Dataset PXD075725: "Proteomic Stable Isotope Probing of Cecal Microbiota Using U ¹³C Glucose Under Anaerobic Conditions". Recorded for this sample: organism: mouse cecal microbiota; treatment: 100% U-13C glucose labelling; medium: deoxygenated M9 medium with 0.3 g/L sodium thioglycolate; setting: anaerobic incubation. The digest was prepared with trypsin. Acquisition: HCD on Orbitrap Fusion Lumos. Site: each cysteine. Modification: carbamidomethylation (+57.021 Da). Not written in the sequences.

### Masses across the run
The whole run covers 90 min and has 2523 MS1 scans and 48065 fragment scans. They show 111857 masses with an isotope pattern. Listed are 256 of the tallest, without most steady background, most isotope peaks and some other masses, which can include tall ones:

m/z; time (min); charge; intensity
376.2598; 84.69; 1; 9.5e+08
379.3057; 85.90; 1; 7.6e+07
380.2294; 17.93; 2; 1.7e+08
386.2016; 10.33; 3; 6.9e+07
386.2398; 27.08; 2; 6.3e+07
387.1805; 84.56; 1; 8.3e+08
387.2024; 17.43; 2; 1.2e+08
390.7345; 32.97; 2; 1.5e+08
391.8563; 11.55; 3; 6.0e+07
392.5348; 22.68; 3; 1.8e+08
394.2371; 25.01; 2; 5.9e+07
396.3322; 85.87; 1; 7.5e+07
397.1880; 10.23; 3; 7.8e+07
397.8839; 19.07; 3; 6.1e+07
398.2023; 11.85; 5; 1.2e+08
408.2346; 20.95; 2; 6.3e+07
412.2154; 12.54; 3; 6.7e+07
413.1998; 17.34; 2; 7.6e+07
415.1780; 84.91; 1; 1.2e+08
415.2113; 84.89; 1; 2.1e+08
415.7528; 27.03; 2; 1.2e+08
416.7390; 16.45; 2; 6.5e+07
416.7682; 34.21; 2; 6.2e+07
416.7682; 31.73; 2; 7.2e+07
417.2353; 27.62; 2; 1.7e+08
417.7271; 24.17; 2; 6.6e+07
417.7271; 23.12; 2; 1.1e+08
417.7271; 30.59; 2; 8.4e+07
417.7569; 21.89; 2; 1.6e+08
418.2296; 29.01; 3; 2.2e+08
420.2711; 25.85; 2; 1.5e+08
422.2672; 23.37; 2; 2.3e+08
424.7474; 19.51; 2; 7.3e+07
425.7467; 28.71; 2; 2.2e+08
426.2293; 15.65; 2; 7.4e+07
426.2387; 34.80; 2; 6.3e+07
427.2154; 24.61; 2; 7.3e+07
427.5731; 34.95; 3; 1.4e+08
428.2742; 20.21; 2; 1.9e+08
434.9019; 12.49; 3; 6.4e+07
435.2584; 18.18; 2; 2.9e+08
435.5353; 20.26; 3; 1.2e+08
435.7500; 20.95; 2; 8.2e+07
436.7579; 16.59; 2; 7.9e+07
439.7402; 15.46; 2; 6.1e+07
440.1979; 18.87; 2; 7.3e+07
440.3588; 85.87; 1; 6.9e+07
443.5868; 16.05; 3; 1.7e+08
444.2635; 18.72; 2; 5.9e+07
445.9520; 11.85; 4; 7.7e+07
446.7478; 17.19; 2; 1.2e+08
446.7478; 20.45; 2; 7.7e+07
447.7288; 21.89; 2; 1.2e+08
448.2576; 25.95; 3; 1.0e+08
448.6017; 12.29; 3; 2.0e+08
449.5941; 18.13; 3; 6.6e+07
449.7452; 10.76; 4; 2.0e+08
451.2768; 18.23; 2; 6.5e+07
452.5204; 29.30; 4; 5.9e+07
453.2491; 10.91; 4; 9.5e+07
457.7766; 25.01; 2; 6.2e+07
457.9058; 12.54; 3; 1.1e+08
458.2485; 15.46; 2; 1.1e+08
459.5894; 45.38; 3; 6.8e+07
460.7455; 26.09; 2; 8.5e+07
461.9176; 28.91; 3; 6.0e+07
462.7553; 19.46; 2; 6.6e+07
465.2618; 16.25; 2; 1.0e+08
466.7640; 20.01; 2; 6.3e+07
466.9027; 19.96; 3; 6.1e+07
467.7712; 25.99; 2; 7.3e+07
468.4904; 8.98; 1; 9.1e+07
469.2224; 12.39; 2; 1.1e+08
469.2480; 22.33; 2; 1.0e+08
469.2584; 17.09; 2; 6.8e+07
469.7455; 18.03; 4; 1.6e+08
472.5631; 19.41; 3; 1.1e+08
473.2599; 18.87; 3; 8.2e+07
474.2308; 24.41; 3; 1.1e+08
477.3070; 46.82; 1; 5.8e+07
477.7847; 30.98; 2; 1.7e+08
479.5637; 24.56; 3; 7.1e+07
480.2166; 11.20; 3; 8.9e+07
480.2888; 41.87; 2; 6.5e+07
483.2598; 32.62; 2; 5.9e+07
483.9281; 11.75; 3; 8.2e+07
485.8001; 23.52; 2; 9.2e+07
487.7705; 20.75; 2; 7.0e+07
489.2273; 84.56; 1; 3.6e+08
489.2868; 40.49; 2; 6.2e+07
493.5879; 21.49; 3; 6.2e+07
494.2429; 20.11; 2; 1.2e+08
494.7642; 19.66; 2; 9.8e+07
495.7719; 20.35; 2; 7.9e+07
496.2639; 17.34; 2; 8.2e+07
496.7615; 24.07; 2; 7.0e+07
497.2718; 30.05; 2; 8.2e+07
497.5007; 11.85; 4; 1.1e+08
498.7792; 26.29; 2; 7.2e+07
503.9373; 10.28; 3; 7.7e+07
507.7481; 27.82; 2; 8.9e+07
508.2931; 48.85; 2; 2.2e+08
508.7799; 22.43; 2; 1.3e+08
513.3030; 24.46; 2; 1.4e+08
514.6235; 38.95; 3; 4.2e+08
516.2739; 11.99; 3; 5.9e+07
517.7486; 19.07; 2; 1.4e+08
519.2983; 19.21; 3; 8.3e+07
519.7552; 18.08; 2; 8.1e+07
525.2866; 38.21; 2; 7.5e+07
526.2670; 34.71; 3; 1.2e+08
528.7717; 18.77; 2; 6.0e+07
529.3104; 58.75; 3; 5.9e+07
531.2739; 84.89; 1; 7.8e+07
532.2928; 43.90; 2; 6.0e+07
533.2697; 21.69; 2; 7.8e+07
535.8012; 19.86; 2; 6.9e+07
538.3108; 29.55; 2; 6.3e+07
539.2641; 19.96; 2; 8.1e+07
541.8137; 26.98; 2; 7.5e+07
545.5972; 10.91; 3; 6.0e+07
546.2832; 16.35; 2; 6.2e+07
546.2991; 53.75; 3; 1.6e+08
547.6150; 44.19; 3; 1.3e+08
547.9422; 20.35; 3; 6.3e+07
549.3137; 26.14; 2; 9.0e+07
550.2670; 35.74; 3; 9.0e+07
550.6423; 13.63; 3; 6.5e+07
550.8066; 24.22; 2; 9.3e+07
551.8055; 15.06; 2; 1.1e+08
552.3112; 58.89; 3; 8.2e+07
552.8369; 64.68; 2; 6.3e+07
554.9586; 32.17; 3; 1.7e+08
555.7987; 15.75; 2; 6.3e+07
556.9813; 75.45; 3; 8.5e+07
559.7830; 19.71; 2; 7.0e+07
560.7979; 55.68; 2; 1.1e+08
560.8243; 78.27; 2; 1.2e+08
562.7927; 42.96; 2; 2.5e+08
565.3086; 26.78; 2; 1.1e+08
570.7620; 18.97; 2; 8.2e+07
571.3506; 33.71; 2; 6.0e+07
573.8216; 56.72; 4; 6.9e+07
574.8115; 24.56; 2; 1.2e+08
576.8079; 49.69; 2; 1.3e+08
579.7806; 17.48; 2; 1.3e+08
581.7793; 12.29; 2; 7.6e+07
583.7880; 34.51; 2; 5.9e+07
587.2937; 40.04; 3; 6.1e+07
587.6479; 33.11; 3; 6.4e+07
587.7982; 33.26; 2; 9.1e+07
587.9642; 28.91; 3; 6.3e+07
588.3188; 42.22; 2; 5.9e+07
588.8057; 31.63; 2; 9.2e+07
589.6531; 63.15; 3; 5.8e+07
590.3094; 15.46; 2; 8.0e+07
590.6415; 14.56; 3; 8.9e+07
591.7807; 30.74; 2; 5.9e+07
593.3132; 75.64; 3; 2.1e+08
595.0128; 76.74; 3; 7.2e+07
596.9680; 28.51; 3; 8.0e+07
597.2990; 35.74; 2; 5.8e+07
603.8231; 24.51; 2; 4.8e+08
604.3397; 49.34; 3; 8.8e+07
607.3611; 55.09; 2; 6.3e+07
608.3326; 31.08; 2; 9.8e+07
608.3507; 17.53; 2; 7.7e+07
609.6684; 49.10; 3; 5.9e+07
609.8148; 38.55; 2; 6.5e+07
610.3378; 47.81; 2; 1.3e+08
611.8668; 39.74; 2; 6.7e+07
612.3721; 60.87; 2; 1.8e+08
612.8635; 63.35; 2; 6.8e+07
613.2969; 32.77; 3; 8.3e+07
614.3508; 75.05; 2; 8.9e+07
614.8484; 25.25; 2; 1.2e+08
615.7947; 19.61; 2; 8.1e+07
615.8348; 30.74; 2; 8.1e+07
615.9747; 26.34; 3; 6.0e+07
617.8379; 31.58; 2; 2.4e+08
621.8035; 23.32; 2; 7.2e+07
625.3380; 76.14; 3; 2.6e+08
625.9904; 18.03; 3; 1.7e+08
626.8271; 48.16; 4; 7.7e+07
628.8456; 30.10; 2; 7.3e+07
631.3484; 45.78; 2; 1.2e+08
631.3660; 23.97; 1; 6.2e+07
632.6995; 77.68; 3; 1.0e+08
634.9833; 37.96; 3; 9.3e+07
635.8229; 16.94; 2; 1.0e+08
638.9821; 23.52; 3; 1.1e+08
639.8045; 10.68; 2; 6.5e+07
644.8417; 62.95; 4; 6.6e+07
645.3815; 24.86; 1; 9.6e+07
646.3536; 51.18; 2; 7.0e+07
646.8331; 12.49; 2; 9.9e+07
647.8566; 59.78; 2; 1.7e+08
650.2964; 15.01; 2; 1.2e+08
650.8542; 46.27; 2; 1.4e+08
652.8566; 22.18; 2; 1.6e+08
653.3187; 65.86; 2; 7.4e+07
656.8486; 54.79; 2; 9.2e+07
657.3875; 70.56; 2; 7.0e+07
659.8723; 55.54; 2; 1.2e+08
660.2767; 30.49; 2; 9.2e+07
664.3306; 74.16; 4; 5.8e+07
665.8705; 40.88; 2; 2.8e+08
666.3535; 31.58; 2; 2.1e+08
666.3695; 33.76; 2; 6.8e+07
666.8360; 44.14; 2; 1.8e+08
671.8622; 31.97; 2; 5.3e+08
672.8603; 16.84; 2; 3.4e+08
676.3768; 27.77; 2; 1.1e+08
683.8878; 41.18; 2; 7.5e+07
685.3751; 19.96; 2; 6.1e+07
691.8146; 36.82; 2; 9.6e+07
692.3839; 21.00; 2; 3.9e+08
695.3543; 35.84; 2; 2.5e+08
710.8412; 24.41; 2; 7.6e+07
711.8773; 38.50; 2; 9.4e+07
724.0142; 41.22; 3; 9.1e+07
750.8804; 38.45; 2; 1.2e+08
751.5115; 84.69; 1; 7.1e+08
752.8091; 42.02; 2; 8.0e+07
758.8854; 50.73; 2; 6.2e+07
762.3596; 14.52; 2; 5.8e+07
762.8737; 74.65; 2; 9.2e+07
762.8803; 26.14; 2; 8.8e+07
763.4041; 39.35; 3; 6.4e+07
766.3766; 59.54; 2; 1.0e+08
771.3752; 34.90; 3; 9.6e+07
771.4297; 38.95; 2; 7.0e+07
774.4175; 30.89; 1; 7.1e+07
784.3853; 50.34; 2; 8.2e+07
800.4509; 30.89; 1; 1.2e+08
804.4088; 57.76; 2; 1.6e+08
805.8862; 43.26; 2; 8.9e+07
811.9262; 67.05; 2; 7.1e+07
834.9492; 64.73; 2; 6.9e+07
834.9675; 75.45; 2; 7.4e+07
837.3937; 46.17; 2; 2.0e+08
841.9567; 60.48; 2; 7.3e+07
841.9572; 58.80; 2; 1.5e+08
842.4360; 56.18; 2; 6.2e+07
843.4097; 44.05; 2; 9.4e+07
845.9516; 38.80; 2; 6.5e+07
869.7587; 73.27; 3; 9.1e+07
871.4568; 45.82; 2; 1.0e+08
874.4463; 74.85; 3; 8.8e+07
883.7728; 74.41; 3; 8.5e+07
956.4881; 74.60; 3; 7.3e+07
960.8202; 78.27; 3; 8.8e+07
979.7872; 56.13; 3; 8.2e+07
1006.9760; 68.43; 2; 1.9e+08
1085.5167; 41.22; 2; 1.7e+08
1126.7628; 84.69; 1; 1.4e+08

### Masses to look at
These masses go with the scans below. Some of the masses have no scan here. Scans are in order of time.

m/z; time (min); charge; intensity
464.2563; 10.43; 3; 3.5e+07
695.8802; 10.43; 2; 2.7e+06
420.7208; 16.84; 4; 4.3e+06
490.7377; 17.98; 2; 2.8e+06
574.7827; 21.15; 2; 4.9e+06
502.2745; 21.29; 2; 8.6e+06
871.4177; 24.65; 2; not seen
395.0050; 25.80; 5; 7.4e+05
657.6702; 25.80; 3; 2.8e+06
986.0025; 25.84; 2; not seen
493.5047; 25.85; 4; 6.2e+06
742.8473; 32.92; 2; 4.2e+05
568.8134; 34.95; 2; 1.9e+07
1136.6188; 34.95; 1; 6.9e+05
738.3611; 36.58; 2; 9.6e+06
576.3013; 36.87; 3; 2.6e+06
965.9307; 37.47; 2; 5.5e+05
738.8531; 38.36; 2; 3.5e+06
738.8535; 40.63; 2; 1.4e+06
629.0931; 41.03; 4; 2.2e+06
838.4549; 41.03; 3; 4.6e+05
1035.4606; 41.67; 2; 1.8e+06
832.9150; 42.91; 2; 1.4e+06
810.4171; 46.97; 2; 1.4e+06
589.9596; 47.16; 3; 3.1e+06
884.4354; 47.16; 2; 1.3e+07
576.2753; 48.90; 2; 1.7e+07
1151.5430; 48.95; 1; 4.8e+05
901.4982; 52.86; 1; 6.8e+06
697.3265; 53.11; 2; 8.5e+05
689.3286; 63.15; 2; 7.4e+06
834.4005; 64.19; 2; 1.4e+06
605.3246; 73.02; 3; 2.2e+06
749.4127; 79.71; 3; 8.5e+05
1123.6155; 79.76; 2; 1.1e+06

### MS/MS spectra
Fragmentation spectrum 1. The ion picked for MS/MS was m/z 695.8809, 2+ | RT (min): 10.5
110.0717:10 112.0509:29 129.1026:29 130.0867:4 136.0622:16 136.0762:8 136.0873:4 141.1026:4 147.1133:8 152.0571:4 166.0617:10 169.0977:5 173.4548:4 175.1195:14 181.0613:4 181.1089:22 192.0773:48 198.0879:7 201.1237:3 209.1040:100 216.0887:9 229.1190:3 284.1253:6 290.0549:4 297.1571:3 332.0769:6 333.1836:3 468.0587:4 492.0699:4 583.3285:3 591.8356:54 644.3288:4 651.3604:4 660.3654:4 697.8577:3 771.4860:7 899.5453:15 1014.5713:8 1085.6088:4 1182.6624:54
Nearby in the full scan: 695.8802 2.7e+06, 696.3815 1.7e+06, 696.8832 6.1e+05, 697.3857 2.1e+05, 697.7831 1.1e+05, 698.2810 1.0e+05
Rank 1: AHPADGAGQGLIKR
Reliability: almost certain
Could also be: none in contention
Identified fragments:
mz,ion
110.07,immonium H
141.10,internal-PA-CO
169.10,internal-PA
175.12,y1
181.11,a2
209.10,b2
284.13,internal-PAD
591.84,y12(2+)
651.36,y13-H2O(2+)
660.37,y13(2+)
771.49,y7
899.55,y9
1014.57,y10
1085.61,y11
1182.66,y12

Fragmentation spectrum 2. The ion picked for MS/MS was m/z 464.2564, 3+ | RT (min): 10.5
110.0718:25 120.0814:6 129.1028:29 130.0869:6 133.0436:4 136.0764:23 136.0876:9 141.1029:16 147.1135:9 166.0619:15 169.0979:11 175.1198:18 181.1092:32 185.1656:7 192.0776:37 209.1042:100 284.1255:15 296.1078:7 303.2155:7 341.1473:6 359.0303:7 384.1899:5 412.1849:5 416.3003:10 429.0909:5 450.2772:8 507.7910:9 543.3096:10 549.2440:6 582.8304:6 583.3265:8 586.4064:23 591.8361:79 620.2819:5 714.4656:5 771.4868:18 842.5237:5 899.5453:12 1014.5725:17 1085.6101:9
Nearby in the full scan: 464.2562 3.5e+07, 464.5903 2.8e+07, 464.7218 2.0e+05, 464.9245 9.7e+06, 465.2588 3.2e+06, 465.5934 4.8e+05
Same neutral mass as scan 1, in a different charge state and at about the same time. Shared peaks include scan 1's b2, y1, y7, y9, y10, y11 and y12(2+).
Rank 1: AHPADGAGQGLIKR
Reliability: almost certain
Could also be: none in contention
Identified fragments:
mz,ion
110.07,immonium H
141.10,internal-PA-CO
169.10,internal-PA
175.12,y1
181.11,a2
209.10,b2
284.13,internal-PAD
303.22,y2
341.15,internal-PADG
412.18,internal-PADGA
416.30,y3
450.28,y9(2+)
507.79,y10(2+)
543.31,y11(2+)
549.24,b6
582.83,y12-H2O(2+)
583.33,y12-NH3(2+)
586.41,y5
591.84,y12(2+)
620.28,b7
714.47,y6
771.49,y7
842.52,y8
899.55,y9
1014.57,y10
1085.61,y11

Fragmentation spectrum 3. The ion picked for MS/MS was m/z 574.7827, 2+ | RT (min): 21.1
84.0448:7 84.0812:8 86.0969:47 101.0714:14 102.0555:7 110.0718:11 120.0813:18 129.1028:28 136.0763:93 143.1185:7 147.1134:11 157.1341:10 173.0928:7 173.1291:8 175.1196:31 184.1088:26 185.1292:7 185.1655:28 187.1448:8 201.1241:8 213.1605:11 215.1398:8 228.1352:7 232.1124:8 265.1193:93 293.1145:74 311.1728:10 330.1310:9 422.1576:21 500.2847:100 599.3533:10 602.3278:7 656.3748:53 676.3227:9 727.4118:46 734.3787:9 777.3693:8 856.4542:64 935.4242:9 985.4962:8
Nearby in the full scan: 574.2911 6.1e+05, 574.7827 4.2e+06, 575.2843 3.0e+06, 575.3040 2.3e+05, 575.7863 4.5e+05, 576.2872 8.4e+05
Rank 1: YEEAGVPIDR
Reliability: almost certain
Could also be: none in contention
Identified fragments:
mz,ion
84.04,immonium E-H2O
86.10,immonium L/I
102.06,immonium E
136.08,immonium Y
175.12,y1
228.14,internal-AGV
265.12,a2
293.11,b2
330.13,internal-EEA
422.16,b3
500.28,y4
599.35,y5
656.37,y6
727.41,y7
856.45,y8
985.50,y9

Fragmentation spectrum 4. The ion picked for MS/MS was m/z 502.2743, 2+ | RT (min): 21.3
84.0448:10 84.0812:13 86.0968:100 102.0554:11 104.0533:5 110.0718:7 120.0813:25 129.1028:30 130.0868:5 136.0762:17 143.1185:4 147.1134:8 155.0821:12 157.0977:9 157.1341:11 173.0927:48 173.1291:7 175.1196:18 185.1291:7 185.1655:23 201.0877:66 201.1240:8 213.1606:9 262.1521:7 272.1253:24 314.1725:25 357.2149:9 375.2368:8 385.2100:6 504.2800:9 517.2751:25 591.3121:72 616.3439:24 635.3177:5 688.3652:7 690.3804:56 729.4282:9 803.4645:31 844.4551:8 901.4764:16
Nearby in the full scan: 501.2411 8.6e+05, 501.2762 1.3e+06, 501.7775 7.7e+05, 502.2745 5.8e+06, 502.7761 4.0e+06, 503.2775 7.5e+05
Rank 1: EAIVSEISR
Reliability: more likely than not
Could also be: AEIVSEISR (less likely)
Identified fragments, assuming the first:
mz,ion
84.04,immonium E-H2O
86.10,immonium L/I
102.06,a1
157.13,internal-AI-CO
173.09,a2
173.13,internal-IS-CO
175.12,y1
185.13,internal-AI
185.17,internal-IV-CO
201.09,b2
201.12,internal-IS
213.16,internal-IV
262.15,y2
314.17,b3
375.24,y3
504.28,y4
591.31,y5
690.38,y6
803.46,y7

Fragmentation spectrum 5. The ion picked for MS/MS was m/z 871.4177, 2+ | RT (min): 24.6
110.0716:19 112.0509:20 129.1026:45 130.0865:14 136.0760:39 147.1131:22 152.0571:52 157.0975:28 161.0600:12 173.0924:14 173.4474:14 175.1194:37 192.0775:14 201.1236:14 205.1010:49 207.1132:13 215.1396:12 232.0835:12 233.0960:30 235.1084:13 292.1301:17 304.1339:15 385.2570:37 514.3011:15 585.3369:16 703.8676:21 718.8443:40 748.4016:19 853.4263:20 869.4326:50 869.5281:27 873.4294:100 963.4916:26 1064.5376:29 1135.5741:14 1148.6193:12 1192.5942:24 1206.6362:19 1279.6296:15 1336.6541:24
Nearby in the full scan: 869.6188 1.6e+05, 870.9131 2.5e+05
Rank 1: TMATGSGATSQYAEPIR selected as M+1
Reliability: almost certain
Could also be: none in contention
Identified fragments:
mz,ion
136.08,immonium Y
175.12,y1
205.10,a2
233.10,b2
304.13,b3
385.26,y3
514.30,y4
585.34,y5
748.40,y6
963.49,y8
1064.54,y9
1135.57,y10
1192.59,y11
1279.63,y12
1336.65,y13

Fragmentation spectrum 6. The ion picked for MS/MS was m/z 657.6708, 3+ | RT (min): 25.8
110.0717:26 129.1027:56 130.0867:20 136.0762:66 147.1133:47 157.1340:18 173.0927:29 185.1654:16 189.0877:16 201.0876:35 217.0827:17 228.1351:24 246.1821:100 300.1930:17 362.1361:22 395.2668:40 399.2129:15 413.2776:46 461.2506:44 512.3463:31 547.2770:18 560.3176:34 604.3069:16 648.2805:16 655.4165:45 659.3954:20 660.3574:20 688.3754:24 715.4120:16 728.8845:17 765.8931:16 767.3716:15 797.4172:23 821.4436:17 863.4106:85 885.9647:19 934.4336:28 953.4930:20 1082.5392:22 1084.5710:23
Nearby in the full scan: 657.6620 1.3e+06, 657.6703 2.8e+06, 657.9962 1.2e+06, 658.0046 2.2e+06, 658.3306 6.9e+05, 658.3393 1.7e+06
Rank 1: AEEGKFLYVHHLGEDVK
Reliability: almost certain
Could also be: none in contention
Identified fragments:
mz,ion
110.07,immonium H
129.10,y1-H2O
130.09,y1-NH3
136.08,immonium Y
147.11,y1
173.09,a2
201.09,b2
246.18,y2
399.21,y7(2+)
547.28,y5
660.36,y6
728.88,y12(2+)
797.42,y7
821.44,y14(2+)
863.41,b15(2+)
885.96,y15(2+)

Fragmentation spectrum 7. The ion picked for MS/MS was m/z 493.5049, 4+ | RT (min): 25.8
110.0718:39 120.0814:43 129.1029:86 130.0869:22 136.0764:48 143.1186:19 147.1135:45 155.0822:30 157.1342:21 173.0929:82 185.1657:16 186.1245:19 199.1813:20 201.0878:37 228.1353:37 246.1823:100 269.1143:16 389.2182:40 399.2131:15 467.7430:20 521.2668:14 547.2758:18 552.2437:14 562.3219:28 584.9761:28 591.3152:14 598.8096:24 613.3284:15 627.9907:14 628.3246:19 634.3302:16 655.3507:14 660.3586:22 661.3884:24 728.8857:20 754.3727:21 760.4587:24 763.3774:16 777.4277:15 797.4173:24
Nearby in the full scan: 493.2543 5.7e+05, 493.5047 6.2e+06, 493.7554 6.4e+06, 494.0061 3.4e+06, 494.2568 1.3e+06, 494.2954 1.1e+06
The same neutral mass as scan 6, in a different charge state and at about the same time. Shared peaks include that scan's b2, y1, y2, y5, y6, y7, y7(2+) and y12(2+).
Rank 1: AEEGKFLYVHHLGEDVK
Reliability: almost certain
Could also be: none in contention
Identified fragments:
mz,ion
110.07,immonium H
120.08,immonium F
129.10,y1-H2O
130.09,y1-NH3
136.08,immonium Y
147.11,y1
173.09,a2
186.12,internal-GK
201.09,b2
246.18,y2
399.21,y7(2+)
467.74,y8(2+)
547.28,y5
598.81,y10(2+)
655.35,y11(2+)
660.36,y6
728.89,y12(2+)
797.42,y7

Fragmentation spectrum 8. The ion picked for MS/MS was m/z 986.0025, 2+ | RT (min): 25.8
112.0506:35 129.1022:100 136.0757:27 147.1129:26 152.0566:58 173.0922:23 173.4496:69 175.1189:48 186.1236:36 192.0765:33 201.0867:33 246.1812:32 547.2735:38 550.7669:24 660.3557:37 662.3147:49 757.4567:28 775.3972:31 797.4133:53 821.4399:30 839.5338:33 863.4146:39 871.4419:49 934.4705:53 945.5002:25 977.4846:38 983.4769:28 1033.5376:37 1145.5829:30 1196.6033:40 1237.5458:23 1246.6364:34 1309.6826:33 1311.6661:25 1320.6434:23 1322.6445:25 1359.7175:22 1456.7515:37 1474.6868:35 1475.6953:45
Same neutral mass as scan 7, at another charge and at about the same time. Recurring here: scan 7's b2, y1, y2, y5, y6 and y7.
Rank 1: AEEGKFLYVHHLGEDVK
Reliability: almost certain
Could also be: none in contention
Identified fragments:
mz,ion
129.10,y1-H2O
136.08,immonium Y
147.11,y1
173.09,a2
186.12,internal-GK
201.09,b2
246.18,y2
547.27,y5
660.36,y6
662.31,b6
775.40,b7
797.41,y7
821.44,y14(2+)
863.41,b15(2+)
934.47,y8
977.48,parent-NH3(2+)
1033.54,y9
1196.60,y10
1309.68,y11
1456.75,y12

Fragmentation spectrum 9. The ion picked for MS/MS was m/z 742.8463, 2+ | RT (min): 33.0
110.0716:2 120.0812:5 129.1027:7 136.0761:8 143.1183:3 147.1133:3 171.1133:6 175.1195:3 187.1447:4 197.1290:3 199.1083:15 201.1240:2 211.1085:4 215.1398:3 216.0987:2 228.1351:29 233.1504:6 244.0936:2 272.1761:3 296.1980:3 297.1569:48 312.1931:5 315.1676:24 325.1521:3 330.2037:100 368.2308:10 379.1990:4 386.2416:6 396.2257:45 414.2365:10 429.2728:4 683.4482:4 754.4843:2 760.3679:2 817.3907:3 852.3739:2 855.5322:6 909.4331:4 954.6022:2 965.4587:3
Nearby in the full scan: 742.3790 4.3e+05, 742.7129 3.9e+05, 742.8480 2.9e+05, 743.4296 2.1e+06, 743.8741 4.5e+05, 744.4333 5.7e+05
Rank 1: AGDYILMDDGKMR
Reliability: about even
Could also be: none in contention
Identified fragments:
mz,ion
136.08,immonium Y
175.12,y1
216.10,a3
244.09,b3
852.37,y7
965.46,y8

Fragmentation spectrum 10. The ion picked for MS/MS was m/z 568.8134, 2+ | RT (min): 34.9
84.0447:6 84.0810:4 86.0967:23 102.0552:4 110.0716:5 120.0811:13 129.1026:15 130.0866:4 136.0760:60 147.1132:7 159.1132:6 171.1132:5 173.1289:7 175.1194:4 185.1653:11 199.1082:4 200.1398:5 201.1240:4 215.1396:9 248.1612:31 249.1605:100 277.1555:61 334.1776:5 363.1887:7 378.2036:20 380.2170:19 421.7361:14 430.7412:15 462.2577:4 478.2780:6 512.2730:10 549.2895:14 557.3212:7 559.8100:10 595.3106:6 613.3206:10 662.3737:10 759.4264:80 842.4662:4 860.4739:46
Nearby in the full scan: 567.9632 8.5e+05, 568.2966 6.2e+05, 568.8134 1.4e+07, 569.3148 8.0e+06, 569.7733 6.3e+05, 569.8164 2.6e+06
Rank 1: YLTPLSVDTK
Reliability: almost certain
Could also be: none in contention
Identified fragments:
mz,ion
84.08,immonium K-NH3
86.10,immonium L/I
129.10,y1-H2O
130.09,y1-NH3
136.08,immonium Y
147.11,y1
171.11,internal-TP-CO
173.13,internal-LS-CO
199.11,internal-TP
201.12,internal-LS
215.14,internal-LT
248.16,y2
249.16,a2
277.16,b2
363.19,y3
378.20,b3
380.22,y7(2+)
421.74,y8-H2O(2+)
430.74,y8(2+)
462.26,y4
478.28,y9-H2O(2+)
512.27,internal-PLSVD
549.29,y5
559.81,parent-H2O(2+)
613.32,internal-PLSVDT
662.37,y6
759.43,y7
842.47,y8-H2O
860.47,y8

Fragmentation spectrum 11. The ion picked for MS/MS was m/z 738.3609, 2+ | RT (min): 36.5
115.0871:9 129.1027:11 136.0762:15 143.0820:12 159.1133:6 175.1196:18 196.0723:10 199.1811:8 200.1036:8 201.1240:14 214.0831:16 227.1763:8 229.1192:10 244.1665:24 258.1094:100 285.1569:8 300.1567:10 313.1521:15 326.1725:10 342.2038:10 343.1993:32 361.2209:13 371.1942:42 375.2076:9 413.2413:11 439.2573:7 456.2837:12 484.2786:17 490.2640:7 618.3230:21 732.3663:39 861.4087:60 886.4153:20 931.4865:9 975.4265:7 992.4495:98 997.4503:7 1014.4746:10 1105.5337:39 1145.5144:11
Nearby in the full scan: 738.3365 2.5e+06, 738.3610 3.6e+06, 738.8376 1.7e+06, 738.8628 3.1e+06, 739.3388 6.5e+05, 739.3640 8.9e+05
Rank 1: AADLLMENGAESVR
Reliability: almost certain
Could also be: none in contention
Identified fragments:
mz,ion
115.09,a2
143.08,b2
175.12,y1
199.18,internal-LL-CO
201.12,internal-DL-CO
227.18,internal-LL
229.12,internal-DL
258.11,b3
300.16,internal-ADL
342.20,internal-DLL
343.20,a4
361.22,y3
371.19,b4
413.24,internal-ADLL
456.28,a5
484.28,b5
490.26,y4
618.32,y6
732.37,y7
861.41,y8
975.43,y9-NH3
992.45,y9
1105.53,y10

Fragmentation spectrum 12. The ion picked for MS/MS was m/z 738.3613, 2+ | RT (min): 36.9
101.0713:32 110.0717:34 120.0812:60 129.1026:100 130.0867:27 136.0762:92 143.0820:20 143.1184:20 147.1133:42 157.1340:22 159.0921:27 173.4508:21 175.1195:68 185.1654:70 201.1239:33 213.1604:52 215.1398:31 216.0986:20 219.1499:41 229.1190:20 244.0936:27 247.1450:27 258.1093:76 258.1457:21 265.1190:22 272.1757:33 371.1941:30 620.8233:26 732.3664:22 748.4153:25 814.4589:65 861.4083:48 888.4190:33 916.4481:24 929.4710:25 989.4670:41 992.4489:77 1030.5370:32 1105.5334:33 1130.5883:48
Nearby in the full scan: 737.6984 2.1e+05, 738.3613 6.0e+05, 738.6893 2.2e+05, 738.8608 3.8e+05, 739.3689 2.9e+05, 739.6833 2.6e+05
The same precursor as scan 11 and at about the same time. The peaks in common include scan 11's b2, b3, b4, y1, y7, y8, y9 and y10.
Rank 1: AADLLMENGAESVR
Reliability: almost certain
Could also be: none in contention
Identified fragments:
mz,ion
143.08,b2
175.12,y1
258.11,b3
371.19,b4
732.37,y7
861.41,y8
992.45,y9
1105.53,y10

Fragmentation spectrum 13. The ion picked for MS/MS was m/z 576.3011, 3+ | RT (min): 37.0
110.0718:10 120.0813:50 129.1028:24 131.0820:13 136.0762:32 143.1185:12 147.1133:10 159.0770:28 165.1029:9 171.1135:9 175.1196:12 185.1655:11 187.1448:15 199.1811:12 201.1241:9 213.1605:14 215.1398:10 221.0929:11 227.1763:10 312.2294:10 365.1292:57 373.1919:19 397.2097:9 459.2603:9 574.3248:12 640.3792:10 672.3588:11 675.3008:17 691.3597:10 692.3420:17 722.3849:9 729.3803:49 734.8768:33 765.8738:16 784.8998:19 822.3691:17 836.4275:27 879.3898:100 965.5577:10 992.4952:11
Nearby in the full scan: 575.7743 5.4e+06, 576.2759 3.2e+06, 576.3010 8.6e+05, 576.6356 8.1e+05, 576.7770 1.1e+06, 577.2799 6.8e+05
Rank 1: TGVSADETPFKYGVVR selected as M+1
Reliability: more likely than not
Could also be: none in contention
Identified fragments:
mz,ion
120.08,immonium F
131.08,a2
136.08,immonium Y
159.08,b2
175.12,y1
691.36,y12(2+)
734.88,y13(2+)
965.56,y8

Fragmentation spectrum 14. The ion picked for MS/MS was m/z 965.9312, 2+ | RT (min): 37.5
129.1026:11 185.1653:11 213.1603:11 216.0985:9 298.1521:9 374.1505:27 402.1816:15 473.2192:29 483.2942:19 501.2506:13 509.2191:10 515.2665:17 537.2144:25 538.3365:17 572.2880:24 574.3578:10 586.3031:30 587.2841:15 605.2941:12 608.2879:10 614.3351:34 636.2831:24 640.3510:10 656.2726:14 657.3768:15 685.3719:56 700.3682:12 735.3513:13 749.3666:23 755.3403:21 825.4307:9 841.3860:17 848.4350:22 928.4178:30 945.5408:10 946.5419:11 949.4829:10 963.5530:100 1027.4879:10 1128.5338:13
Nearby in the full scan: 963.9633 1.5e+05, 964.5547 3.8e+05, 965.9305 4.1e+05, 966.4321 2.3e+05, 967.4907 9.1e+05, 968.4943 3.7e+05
Rank 1: GWDGATNTTVSPYYNER
Reliability: highly likely
Could also be: none in contention
Identified fragments:
mz,ion
749.37,y13-H2O(2+)
841.39,y6
928.42,y7
1027.49,y8
1128.53,y9

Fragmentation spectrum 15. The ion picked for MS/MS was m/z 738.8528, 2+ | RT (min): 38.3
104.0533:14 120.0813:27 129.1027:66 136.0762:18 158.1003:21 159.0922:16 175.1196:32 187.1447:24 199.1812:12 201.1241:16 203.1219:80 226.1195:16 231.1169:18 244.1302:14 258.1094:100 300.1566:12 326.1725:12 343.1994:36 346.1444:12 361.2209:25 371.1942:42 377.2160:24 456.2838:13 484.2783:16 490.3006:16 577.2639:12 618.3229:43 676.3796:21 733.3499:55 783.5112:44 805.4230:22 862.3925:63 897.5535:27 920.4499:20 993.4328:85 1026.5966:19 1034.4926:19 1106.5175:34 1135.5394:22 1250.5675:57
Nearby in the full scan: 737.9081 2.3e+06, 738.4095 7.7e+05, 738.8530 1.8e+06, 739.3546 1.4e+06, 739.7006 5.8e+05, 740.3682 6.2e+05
Relative to scan 12, this peptide measures about 0.98 Da heavier. Recurring here: that scan's b3, b4 and y1. Shifted by that mass: that scan's y7 to 733.35, y8 to 862.39, y9 to 993.43, y10 to 1106.52.
Rank 1: AADLLMEN(deam)GAESVR
Reliability: almost certain
Could also be: none in contention
Identified fragments:
mz,ion
104.05,immonium M
175.12,y1
258.11,b3
300.16,internal-ADL
343.20,a4
361.22,y3
371.19,b4
456.28,a5
484.28,b5
618.32,y6
733.35,y7
862.39,y8
993.43,y9
1106.52,y10

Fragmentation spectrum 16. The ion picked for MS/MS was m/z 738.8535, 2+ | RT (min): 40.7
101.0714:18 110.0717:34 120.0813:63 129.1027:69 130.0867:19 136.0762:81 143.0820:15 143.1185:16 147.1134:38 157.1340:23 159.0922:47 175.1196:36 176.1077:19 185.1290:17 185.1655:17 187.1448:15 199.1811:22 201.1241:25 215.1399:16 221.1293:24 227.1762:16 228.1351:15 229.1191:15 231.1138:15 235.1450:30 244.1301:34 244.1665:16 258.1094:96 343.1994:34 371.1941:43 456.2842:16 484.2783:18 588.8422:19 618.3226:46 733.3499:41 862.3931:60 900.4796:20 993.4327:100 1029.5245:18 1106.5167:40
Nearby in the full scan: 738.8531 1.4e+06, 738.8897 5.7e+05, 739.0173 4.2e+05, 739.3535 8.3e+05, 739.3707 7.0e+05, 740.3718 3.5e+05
The same precursor as scan 15, but 2 min later. Recurring here: scan 15's b4, b5, y1, y6, y7, y8, y9 and y10.
Rank 1: AADLLMEN(deam)GAESVR
Reliability: almost certain
Could also be: none in contention
Identified fragments:
mz,ion
143.08,b2
175.12,y1
258.11,b3
343.20,a4
371.19,b4
456.28,a5
484.28,b5
618.32,y6
733.35,y7
862.39,y8
993.43,y9
1106.52,y10

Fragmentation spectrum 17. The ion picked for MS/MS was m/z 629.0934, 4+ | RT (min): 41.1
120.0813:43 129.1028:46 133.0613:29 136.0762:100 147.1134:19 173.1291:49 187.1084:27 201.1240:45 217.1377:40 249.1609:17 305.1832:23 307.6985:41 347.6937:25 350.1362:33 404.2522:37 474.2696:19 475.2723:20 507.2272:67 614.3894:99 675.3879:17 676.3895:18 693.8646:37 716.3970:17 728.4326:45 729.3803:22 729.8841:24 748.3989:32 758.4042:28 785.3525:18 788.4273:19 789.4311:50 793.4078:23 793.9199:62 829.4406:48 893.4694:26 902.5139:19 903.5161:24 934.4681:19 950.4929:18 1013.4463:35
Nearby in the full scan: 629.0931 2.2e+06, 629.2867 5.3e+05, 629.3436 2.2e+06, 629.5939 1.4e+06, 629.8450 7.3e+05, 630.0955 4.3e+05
Rank 1: ISPVYHAPVVHVTDAAQNPIVASK
Reliability: highly likely
Could also be: none in contention
Identified fragments:
mz,ion
129.10,y1-H2O
136.08,immonium Y
147.11,y1
173.13,a2
201.12,b2
305.18,y3
307.70,y6(2+)
404.25,y4
614.39,y6
728.43,y7
758.40,b14(2+)
793.92,b15(2+)
829.44,b16(2+)
893.47,b17(2+)
950.49,b18(2+)

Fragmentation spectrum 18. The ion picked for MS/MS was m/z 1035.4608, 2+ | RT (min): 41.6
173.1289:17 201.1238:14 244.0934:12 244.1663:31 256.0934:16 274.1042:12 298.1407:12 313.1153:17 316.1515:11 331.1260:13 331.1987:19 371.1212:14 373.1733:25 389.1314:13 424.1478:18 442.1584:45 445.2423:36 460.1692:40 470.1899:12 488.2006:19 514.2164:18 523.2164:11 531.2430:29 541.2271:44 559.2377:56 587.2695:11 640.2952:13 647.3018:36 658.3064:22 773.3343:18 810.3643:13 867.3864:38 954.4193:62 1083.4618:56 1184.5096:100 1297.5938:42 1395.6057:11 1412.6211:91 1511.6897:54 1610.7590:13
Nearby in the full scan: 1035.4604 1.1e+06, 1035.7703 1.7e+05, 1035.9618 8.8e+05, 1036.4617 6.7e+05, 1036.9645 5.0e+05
Rank 1: ADGSEVVDLTESGYSDNSPK
Reliability: almost certain
Could also be: none in contention
Identified fragments:
mz,ion
244.09,b3
244.17,y2
256.09,internal-GSE-H2O
274.10,internal-GSE
298.14,internal-SEV-H2O
313.12,b4-H2O
316.15,internal-SEV
331.13,b4
331.20,y3
373.17,internal-GSEV
389.13,internal-DGSE
442.16,b5-H2O
445.24,y4
460.17,b5
531.24,a6
541.23,b6-H2O
559.24,b6
640.30,b7-H2O
647.30,y6
658.31,b7
773.33,b8
810.36,y7
867.39,y8
954.42,y9
1083.46,y10
1184.51,y11
1297.59,y12
1395.61,y13-NH3
1412.62,y13
1511.69,y14
1610.76,y15

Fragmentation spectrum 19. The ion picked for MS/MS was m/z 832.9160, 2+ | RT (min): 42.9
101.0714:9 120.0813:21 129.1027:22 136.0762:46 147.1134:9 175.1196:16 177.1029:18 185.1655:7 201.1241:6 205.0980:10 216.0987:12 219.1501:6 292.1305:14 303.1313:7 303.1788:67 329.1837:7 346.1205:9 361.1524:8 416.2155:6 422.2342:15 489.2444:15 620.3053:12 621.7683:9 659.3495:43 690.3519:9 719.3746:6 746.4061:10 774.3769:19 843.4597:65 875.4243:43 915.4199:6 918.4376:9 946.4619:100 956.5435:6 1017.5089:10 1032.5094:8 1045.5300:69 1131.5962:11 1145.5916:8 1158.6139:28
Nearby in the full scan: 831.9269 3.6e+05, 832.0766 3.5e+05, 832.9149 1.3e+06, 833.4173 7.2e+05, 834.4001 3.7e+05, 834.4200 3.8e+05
Rank 1: GFSSQLVATDGIADQR
Reliability: almost certain
Could also be: none in contention
Identified fragments:
mz,ion
101.07,immonium Q
120.08,immonium F
175.12,y1
177.10,a2
205.10,b2
216.10,internal-SQ
292.13,b3
303.13,internal-SSQ
303.18,y2
329.18,internal-SQL
361.15,b4-H2O
416.22,internal-SSQL
489.24,y4
620.31,b6
659.35,y6
719.37,b7
774.38,y7
875.42,y8
946.46,y9
1045.53,y10
1158.61,y11

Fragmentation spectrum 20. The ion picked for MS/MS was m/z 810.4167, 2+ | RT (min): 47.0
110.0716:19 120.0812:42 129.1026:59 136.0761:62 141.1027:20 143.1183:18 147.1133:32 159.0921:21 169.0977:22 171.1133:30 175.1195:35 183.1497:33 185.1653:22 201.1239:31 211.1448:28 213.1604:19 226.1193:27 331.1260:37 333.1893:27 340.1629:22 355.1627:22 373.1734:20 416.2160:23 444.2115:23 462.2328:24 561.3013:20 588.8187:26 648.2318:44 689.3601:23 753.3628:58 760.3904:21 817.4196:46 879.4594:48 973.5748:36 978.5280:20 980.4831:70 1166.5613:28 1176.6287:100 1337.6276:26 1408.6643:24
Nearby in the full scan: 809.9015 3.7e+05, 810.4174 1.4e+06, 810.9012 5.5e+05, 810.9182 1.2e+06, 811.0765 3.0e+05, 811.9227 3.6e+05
Rank 1: LGSDAPTVTDAAQFVK
Reliability: highly likely
Could also be: none in contention
Identified fragments:
mz,ion
120.08,immonium F
129.10,y1-H2O
143.12,a2
147.11,y1
171.11,b2
331.13,internal-GSDA
355.16,b4-H2O
373.17,b4
416.22,a5
444.21,b5
588.82,y11(2+)
879.46,y8
978.53,y9
1176.63,y11
Likely also present: LPAGNWYQQVEASR, charge 2, m/z 809.90; its peaks: y1 175.12, b2 211.14, y3 333.19, y4 462.23, y5 561.30, y6 689.36, y7 817.42, y8 980.48, y9 1166.56, y11 1337.63, y12 1408.66

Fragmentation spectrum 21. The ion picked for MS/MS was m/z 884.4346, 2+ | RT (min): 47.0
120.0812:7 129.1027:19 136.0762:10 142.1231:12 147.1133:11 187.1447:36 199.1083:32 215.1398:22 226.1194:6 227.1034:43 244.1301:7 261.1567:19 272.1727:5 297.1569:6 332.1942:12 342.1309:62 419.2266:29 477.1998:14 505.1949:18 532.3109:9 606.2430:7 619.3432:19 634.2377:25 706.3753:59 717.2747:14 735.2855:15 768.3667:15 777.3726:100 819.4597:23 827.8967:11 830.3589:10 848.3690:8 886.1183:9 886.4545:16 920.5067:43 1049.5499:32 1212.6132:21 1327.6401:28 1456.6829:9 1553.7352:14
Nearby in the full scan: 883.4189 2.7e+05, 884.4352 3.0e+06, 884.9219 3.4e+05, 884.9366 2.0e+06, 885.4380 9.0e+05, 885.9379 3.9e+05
Rank 1: ITPEDYETISSLSANK
Reliability: almost certain
Could also be: none in contention
Identified fragments:
mz,ion
129.10,y1-H2O
136.08,immonium Y
147.11,y1
187.14,a2
199.11,internal-TP
215.14,b2
227.10,internal-PE
244.13,y2-NH3
261.16,y2
332.19,y3
342.13,internal-PED
419.23,y4
505.19,internal-PEDY
532.31,y5
619.34,y6
634.24,internal-PEDYE
706.38,y7
735.29,internal-PEDYET
768.37,y14-H2O(2+)
777.37,y14(2+)
819.46,y8
827.90,y15(2+)
830.36,b7-H2O
848.37,b7
920.51,y9
1049.55,y10
1212.61,y11
1327.64,y12
1456.68,y13
1553.74,y14

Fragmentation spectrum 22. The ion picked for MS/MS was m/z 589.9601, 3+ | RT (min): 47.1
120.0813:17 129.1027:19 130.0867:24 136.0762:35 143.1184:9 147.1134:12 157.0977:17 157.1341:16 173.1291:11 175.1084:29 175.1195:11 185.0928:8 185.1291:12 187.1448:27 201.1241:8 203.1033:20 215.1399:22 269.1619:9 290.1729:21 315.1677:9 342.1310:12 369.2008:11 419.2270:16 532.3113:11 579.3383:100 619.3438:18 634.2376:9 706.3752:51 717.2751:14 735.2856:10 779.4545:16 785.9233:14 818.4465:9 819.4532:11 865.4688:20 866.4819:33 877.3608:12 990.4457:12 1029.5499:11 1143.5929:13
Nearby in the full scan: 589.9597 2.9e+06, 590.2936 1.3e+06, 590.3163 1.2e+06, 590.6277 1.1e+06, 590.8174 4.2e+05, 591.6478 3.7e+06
Same neutral mass as scan 21, in a different charge state and at about the same time. The peaks in common include scan 21's b2, y1, y4, y5, y6, y7 and y8.
Rank 1: ITPEDYETISSLSANK
Reliability: highly likely
Could also be: none in contention
Identified fragments:
mz,ion
129.10,y1-H2O
130.09,y1-NH3
136.08,immonium Y
147.11,y1
187.14,a2
215.14,b2
315.17,y3-NH3
342.13,internal-PED
419.23,y4
532.31,y5
619.34,y6
634.24,internal-PEDYE
706.38,y7
735.29,internal-PEDYET
819.45,y8

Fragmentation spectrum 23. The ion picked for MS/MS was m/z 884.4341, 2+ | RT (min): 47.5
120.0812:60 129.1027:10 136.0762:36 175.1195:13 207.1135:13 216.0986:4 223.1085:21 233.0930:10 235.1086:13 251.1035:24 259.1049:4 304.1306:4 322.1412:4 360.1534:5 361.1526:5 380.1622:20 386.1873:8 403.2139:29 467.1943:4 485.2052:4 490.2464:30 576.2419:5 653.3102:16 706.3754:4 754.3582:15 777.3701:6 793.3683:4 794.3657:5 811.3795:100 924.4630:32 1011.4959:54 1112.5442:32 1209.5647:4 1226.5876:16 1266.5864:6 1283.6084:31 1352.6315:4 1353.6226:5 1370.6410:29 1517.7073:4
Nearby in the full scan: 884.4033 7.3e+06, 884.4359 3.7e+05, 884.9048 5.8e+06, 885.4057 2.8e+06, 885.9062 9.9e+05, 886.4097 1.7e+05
Rank 1: ITPEDYETISSLSANK
Reliability: about even
Could also be: none in contention
Identified fragments:
mz,ion
129.10,y1-H2O
136.08,immonium Y
706.38,y7
777.37,y14(2+)
Likely also present: YSFSGNTSIGTYSPMR, charge 2, m/z 884.40; its peaks: y1 175.12, b2 251.10, y3 403.21, b4 485.21, y4 490.25, y5 653.31, y6 754.36, y7 811.38, y8 924.46, y9 1011.50, y10 1112.54, y11 1226.59, y12 1283.61, y13 1370.64, y14 1517.71

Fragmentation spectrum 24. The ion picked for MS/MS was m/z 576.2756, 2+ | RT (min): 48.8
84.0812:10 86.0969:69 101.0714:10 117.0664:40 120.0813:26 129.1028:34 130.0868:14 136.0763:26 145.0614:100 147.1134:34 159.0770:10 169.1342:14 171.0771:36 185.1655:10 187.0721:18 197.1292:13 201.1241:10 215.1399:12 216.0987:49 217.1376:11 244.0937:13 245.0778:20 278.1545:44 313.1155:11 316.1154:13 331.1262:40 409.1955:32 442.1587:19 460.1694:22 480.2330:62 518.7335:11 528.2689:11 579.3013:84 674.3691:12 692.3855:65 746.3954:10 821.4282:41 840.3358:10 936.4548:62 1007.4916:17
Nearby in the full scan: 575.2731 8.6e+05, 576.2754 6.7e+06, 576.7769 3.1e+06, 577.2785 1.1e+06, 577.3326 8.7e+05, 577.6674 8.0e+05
Rank 1: SGADEIVAMMK
Reliability: almost certain
Could also be: none in contention
Identified fragments:
mz,ion
84.08,immonium K-NH3
86.10,immonium L/I
117.07,a2
129.10,y1-H2O
130.09,y1-NH3
145.06,b2
147.11,y1
159.08,internal-AD-CO
187.07,internal-AD
216.10,b3
244.09,internal-GAD
245.08,internal-DE
278.15,y2
313.12,b4-H2O
316.12,internal-ADE
331.13,b4
409.20,y3
442.16,b5-H2O
460.17,b5
480.23,y4
579.30,y5
692.39,y6
821.43,y7
936.45,y8
1007.49,y9

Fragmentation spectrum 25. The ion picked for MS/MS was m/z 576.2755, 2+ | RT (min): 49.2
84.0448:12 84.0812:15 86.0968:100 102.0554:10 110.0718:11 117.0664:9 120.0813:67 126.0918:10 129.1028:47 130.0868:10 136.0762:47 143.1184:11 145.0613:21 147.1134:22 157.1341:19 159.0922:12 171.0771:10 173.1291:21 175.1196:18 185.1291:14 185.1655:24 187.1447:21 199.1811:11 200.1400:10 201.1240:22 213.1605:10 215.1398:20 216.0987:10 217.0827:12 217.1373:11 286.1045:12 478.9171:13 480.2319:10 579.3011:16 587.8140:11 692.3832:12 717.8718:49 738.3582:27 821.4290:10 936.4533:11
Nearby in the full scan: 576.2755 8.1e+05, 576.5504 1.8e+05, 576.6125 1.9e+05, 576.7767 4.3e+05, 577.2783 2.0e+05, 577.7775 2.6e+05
The same precursor as scan 24 and at about the same time. Shared peaks include that scan's b2, b3, y1, y4, y5, y6, y7 and y8.
Rank 1: SGADEIVAMMK
Reliability: almost certain
Could also be: none in contention
Identified fragments:
mz,ion
84.04,immonium E-H2O
84.08,immonium K-NH3
86.10,immonium L/I
102.06,immonium E
117.07,a2
129.10,y1-H2O
130.09,y1-NH3
145.06,b2
147.11,y1
216.10,b3
480.23,y4
579.30,y5
692.38,y6
821.43,y7
936.45,y8

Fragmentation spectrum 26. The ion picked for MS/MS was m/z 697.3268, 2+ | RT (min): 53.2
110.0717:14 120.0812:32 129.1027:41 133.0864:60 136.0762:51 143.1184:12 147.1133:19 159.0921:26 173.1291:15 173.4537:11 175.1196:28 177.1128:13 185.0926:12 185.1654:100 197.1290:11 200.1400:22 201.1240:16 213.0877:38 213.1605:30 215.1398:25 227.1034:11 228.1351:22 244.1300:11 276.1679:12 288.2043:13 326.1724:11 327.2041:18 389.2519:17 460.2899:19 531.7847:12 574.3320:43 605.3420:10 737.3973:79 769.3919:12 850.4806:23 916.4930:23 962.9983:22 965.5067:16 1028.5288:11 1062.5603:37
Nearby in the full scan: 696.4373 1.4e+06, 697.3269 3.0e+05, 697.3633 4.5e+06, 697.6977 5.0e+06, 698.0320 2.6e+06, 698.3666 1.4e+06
Rank 1: TM(ox)NDPIADMLTR
Reliability: about even
Could also be: none in contention
Identified fragments:
mz,ion
175.12,y1
185.09,b2-CH4SO
276.17,y2
389.25,y3
916.49,y8
Likely also present: VINLDKESEPDIYNAITR, charge 3, m/z 697.36; its peaks: b2 213.16, b3 327.20, y4 460.29, y5 574.33, y6 737.40, y7 850.48, y8 965.51, b9 1028.53, y9 1062.56

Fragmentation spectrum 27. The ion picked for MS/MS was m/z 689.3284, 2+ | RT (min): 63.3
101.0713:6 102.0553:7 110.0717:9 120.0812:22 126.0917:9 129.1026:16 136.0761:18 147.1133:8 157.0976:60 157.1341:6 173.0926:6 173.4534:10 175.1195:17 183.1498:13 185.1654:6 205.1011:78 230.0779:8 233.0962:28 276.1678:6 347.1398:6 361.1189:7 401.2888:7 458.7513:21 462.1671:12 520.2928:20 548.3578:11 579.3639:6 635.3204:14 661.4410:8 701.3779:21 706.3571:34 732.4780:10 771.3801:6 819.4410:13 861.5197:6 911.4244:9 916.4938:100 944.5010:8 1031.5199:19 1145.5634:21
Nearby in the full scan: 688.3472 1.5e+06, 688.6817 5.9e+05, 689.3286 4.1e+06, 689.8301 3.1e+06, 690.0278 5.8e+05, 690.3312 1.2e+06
Rank 1: TMNDPIADMLTR
Reliability: almost certain
Could also be: none in contention
Identified fragments:
mz,ion
175.12,y1
205.10,a2
230.08,internal-ND
233.10,b2
276.17,y2
347.14,b3
361.12,internal-MND
458.75,y8(2+)
462.17,b4
520.29,y4
635.32,y5
706.36,y6
819.44,y7
916.49,y8
1031.52,y9
1145.56,y10

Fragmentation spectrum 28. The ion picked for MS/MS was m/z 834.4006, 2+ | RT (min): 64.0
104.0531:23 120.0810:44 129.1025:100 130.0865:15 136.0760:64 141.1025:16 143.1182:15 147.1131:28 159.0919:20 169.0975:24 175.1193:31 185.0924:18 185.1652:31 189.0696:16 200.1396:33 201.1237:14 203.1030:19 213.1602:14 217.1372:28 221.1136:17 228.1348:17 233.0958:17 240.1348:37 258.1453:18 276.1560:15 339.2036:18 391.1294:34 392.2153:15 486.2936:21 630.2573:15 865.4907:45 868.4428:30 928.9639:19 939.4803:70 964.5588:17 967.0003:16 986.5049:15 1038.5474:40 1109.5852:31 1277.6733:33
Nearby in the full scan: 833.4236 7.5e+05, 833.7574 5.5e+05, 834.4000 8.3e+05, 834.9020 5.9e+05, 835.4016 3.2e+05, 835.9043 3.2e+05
Rank 1: MGSDPAAVAFDTLSSAK
Reliability: almost certain
Could also be: none in contention
Identified fragments:
mz,ion
104.05,immonium M
120.08,immonium F
129.10,y1-H2O
130.09,y1-NH3
147.11,y1
189.07,b2
200.14,y2-H2O
201.12,y2-NH3
240.13,internal-PAA
339.20,internal-PAAV
391.13,b4
392.22,y4
630.26,b7
868.44,y8
939.48,y9
1038.55,y10
1109.59,y11
1277.67,y13

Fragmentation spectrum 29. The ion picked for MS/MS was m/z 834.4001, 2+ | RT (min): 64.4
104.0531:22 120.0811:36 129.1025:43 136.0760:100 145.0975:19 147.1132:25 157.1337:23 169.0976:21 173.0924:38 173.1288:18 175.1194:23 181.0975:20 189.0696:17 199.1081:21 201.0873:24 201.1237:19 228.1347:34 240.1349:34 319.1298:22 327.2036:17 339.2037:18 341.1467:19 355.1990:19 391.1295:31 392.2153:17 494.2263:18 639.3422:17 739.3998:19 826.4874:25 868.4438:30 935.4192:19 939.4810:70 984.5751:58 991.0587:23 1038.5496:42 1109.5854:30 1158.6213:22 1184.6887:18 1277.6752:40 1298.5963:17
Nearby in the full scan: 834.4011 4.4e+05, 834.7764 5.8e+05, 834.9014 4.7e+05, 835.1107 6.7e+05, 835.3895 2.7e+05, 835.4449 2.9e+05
Same precursor as scan 28 and at about the same time. Shared peaks include that scan's b4, y1, y4, y8, y9, y10, y11 and y13.
Rank 1: MGSDPAAVAFDTLSSAK
Reliability: almost certain
Could also be: none in contention
Identified fragments:
mz,ion
104.05,immonium M
120.08,immonium F
129.10,y1-H2O
147.11,y1
189.07,b2
201.12,y2-NH3
240.13,internal-PAA
339.20,internal-PAAV
391.13,b4
392.22,y4
639.34,y13(2+)
868.44,y8
939.48,y9
1038.55,y10
1109.59,y11
1277.68,y13

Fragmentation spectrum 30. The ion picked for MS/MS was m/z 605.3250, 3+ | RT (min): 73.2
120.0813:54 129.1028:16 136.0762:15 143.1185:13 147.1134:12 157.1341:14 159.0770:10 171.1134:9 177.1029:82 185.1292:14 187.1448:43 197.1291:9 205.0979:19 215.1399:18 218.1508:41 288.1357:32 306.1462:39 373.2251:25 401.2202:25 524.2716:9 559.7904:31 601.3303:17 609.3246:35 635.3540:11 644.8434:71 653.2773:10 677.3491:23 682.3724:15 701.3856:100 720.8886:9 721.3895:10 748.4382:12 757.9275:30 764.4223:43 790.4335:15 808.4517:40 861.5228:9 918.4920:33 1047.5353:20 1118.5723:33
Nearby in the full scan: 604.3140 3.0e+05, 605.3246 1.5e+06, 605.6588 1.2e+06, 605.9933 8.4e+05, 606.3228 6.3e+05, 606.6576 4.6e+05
Rank 1: TGQPDFGHIIISYIPR
Reliability: highly likely
Could also be: none in contention
Identified fragments:
mz,ion
120.08,immonium F
136.08,immonium Y
159.08,b2
635.35,y5
748.44,y6
764.42,y13(2+)
861.52,y7

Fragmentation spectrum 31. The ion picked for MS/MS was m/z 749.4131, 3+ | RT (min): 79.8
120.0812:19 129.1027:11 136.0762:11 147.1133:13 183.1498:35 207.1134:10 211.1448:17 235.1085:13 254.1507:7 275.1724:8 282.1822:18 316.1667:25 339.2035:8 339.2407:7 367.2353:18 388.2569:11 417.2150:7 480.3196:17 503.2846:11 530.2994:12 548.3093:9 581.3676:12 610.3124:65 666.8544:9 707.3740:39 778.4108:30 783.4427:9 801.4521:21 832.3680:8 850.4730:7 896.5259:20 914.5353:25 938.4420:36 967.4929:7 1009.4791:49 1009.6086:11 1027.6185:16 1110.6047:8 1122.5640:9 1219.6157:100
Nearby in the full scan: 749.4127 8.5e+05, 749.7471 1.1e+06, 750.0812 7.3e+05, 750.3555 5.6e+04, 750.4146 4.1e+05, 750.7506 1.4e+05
Rank 1: FSVLTPVGLLPIACAGFDIQK
Reliability: almost certain
Could also be: none in contention
Identified fragments:
mz,ion
120.08,immonium F
129.10,y1-H2O
147.11,y1
183.15,internal-LP-CO
207.11,a2
211.14,internal-LP
235.11,b2
254.15,internal-PVG
275.17,y2
282.18,internal-PIA
316.17,b3-H2O
367.24,internal-PVGL
388.26,y3
480.32,internal-PVGLL
503.28,y4
530.30,b5-H2O
548.31,b5
610.31,y11(2+)
666.85,y12(2+)
707.37,y6
778.41,y7
783.44,b8-H2O
801.45,b8
896.53,b9-H2O
914.54,b9
938.44,y8
1009.48,y9
1009.61,b10-H2O
1027.62,b10
1122.56,y10
1219.62,y11

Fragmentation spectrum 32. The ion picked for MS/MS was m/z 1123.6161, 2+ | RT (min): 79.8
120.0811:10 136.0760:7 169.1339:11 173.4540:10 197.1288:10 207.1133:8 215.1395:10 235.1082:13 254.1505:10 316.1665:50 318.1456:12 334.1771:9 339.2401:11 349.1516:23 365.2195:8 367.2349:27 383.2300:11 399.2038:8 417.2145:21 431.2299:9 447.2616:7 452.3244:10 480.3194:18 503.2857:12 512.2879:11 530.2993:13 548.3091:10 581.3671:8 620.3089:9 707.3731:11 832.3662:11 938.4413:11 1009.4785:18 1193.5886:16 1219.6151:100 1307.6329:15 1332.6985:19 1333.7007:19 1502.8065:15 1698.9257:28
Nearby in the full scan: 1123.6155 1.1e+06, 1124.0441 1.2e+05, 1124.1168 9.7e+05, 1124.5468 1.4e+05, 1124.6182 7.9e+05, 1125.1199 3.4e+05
The same neutral mass as scan 31, at another charge and at about the same time. Shared peaks include that scan's b2, b5, y4, y6, y8, y9 and y11.
Rank 1: FSVLTPVGLLPIACAGFDIQK
Reliability: almost certain
Could also be: none in contention
Identified fragments:
mz,ion
120.08,immonium F
169.13,internal-PV-CO
197.13,internal-PV
207.11,a2
215.14,internal-LT
235.11,b2
254.15,internal-PVG
316.17,b3-H2O
334.18,b3
367.23,internal-PVGL
447.26,b4
480.32,internal-PVGLL
503.29,y4
530.30,b5-H2O
548.31,b5
707.37,y6
938.44,y8
1009.48,y9
1219.62,y11
1332.70,y12
1333.70,y12 iso1
1502.81,y14
1698.93,y16

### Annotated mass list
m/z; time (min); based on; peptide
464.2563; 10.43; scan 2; AHPADGAGQGLIKR
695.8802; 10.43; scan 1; AHPADGAGQGLIKR
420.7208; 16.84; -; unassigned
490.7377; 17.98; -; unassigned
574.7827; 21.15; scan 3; YEEAGVPIDR
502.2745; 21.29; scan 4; EAIVSEISR (uncertain)
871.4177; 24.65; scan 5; TMATGSGATSQYAEPIR selected as M+1
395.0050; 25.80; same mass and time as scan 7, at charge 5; AEEGKFLYVHHLGEDVK
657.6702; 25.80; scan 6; AEEGKFLYVHHLGEDVK
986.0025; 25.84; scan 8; AEEGKFLYVHHLGEDVK
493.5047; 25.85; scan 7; AEEGKFLYVHHLGEDVK
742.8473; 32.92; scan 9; AGDYILMDDGKMR (uncertain)
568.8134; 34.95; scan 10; YLTPLSVDTK
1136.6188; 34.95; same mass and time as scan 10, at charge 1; YLTPLSVDTK
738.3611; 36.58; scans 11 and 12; AADLLMENGAESVR
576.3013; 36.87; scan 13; TGVSADETPFKYGVVR selected as M+1 (uncertain)
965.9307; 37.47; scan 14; GWDGATNTTVSPYYNER
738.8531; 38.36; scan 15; AADLLMEN(deam)GAESVR
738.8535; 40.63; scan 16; AADLLMEN(deam)GAESVR
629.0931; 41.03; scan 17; ISPVYHAPVVHVTDAAQNPIVASK
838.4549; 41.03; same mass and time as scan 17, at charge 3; ISPVYHAPVVHVTDAAQNPIVASK
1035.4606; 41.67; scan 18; ADGSEVVDLTESGYSDNSPK
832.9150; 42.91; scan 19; GFSSQLVATDGIADQR
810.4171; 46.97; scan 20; LGSDAPTVTDAAQFVK
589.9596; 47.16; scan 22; ITPEDYETISSLSANK
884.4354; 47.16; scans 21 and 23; ITPEDYETISSLSANK
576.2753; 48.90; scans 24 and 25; SGADEIVAMMK
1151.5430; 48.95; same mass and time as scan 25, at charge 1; SGADEIVAMMK
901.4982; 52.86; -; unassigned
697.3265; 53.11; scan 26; TM(ox)NDPIADMLTR (only a guess)
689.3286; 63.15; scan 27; TMNDPIADMLTR
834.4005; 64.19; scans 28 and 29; MGSDPAAVAFDTLSSAK
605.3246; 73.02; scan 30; TGQPDFGHIIISYIPR
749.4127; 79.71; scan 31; FSVLTPVGLLPIACAGFDIQK
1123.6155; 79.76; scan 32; FSVLTPVGLLPIACAGFDIQK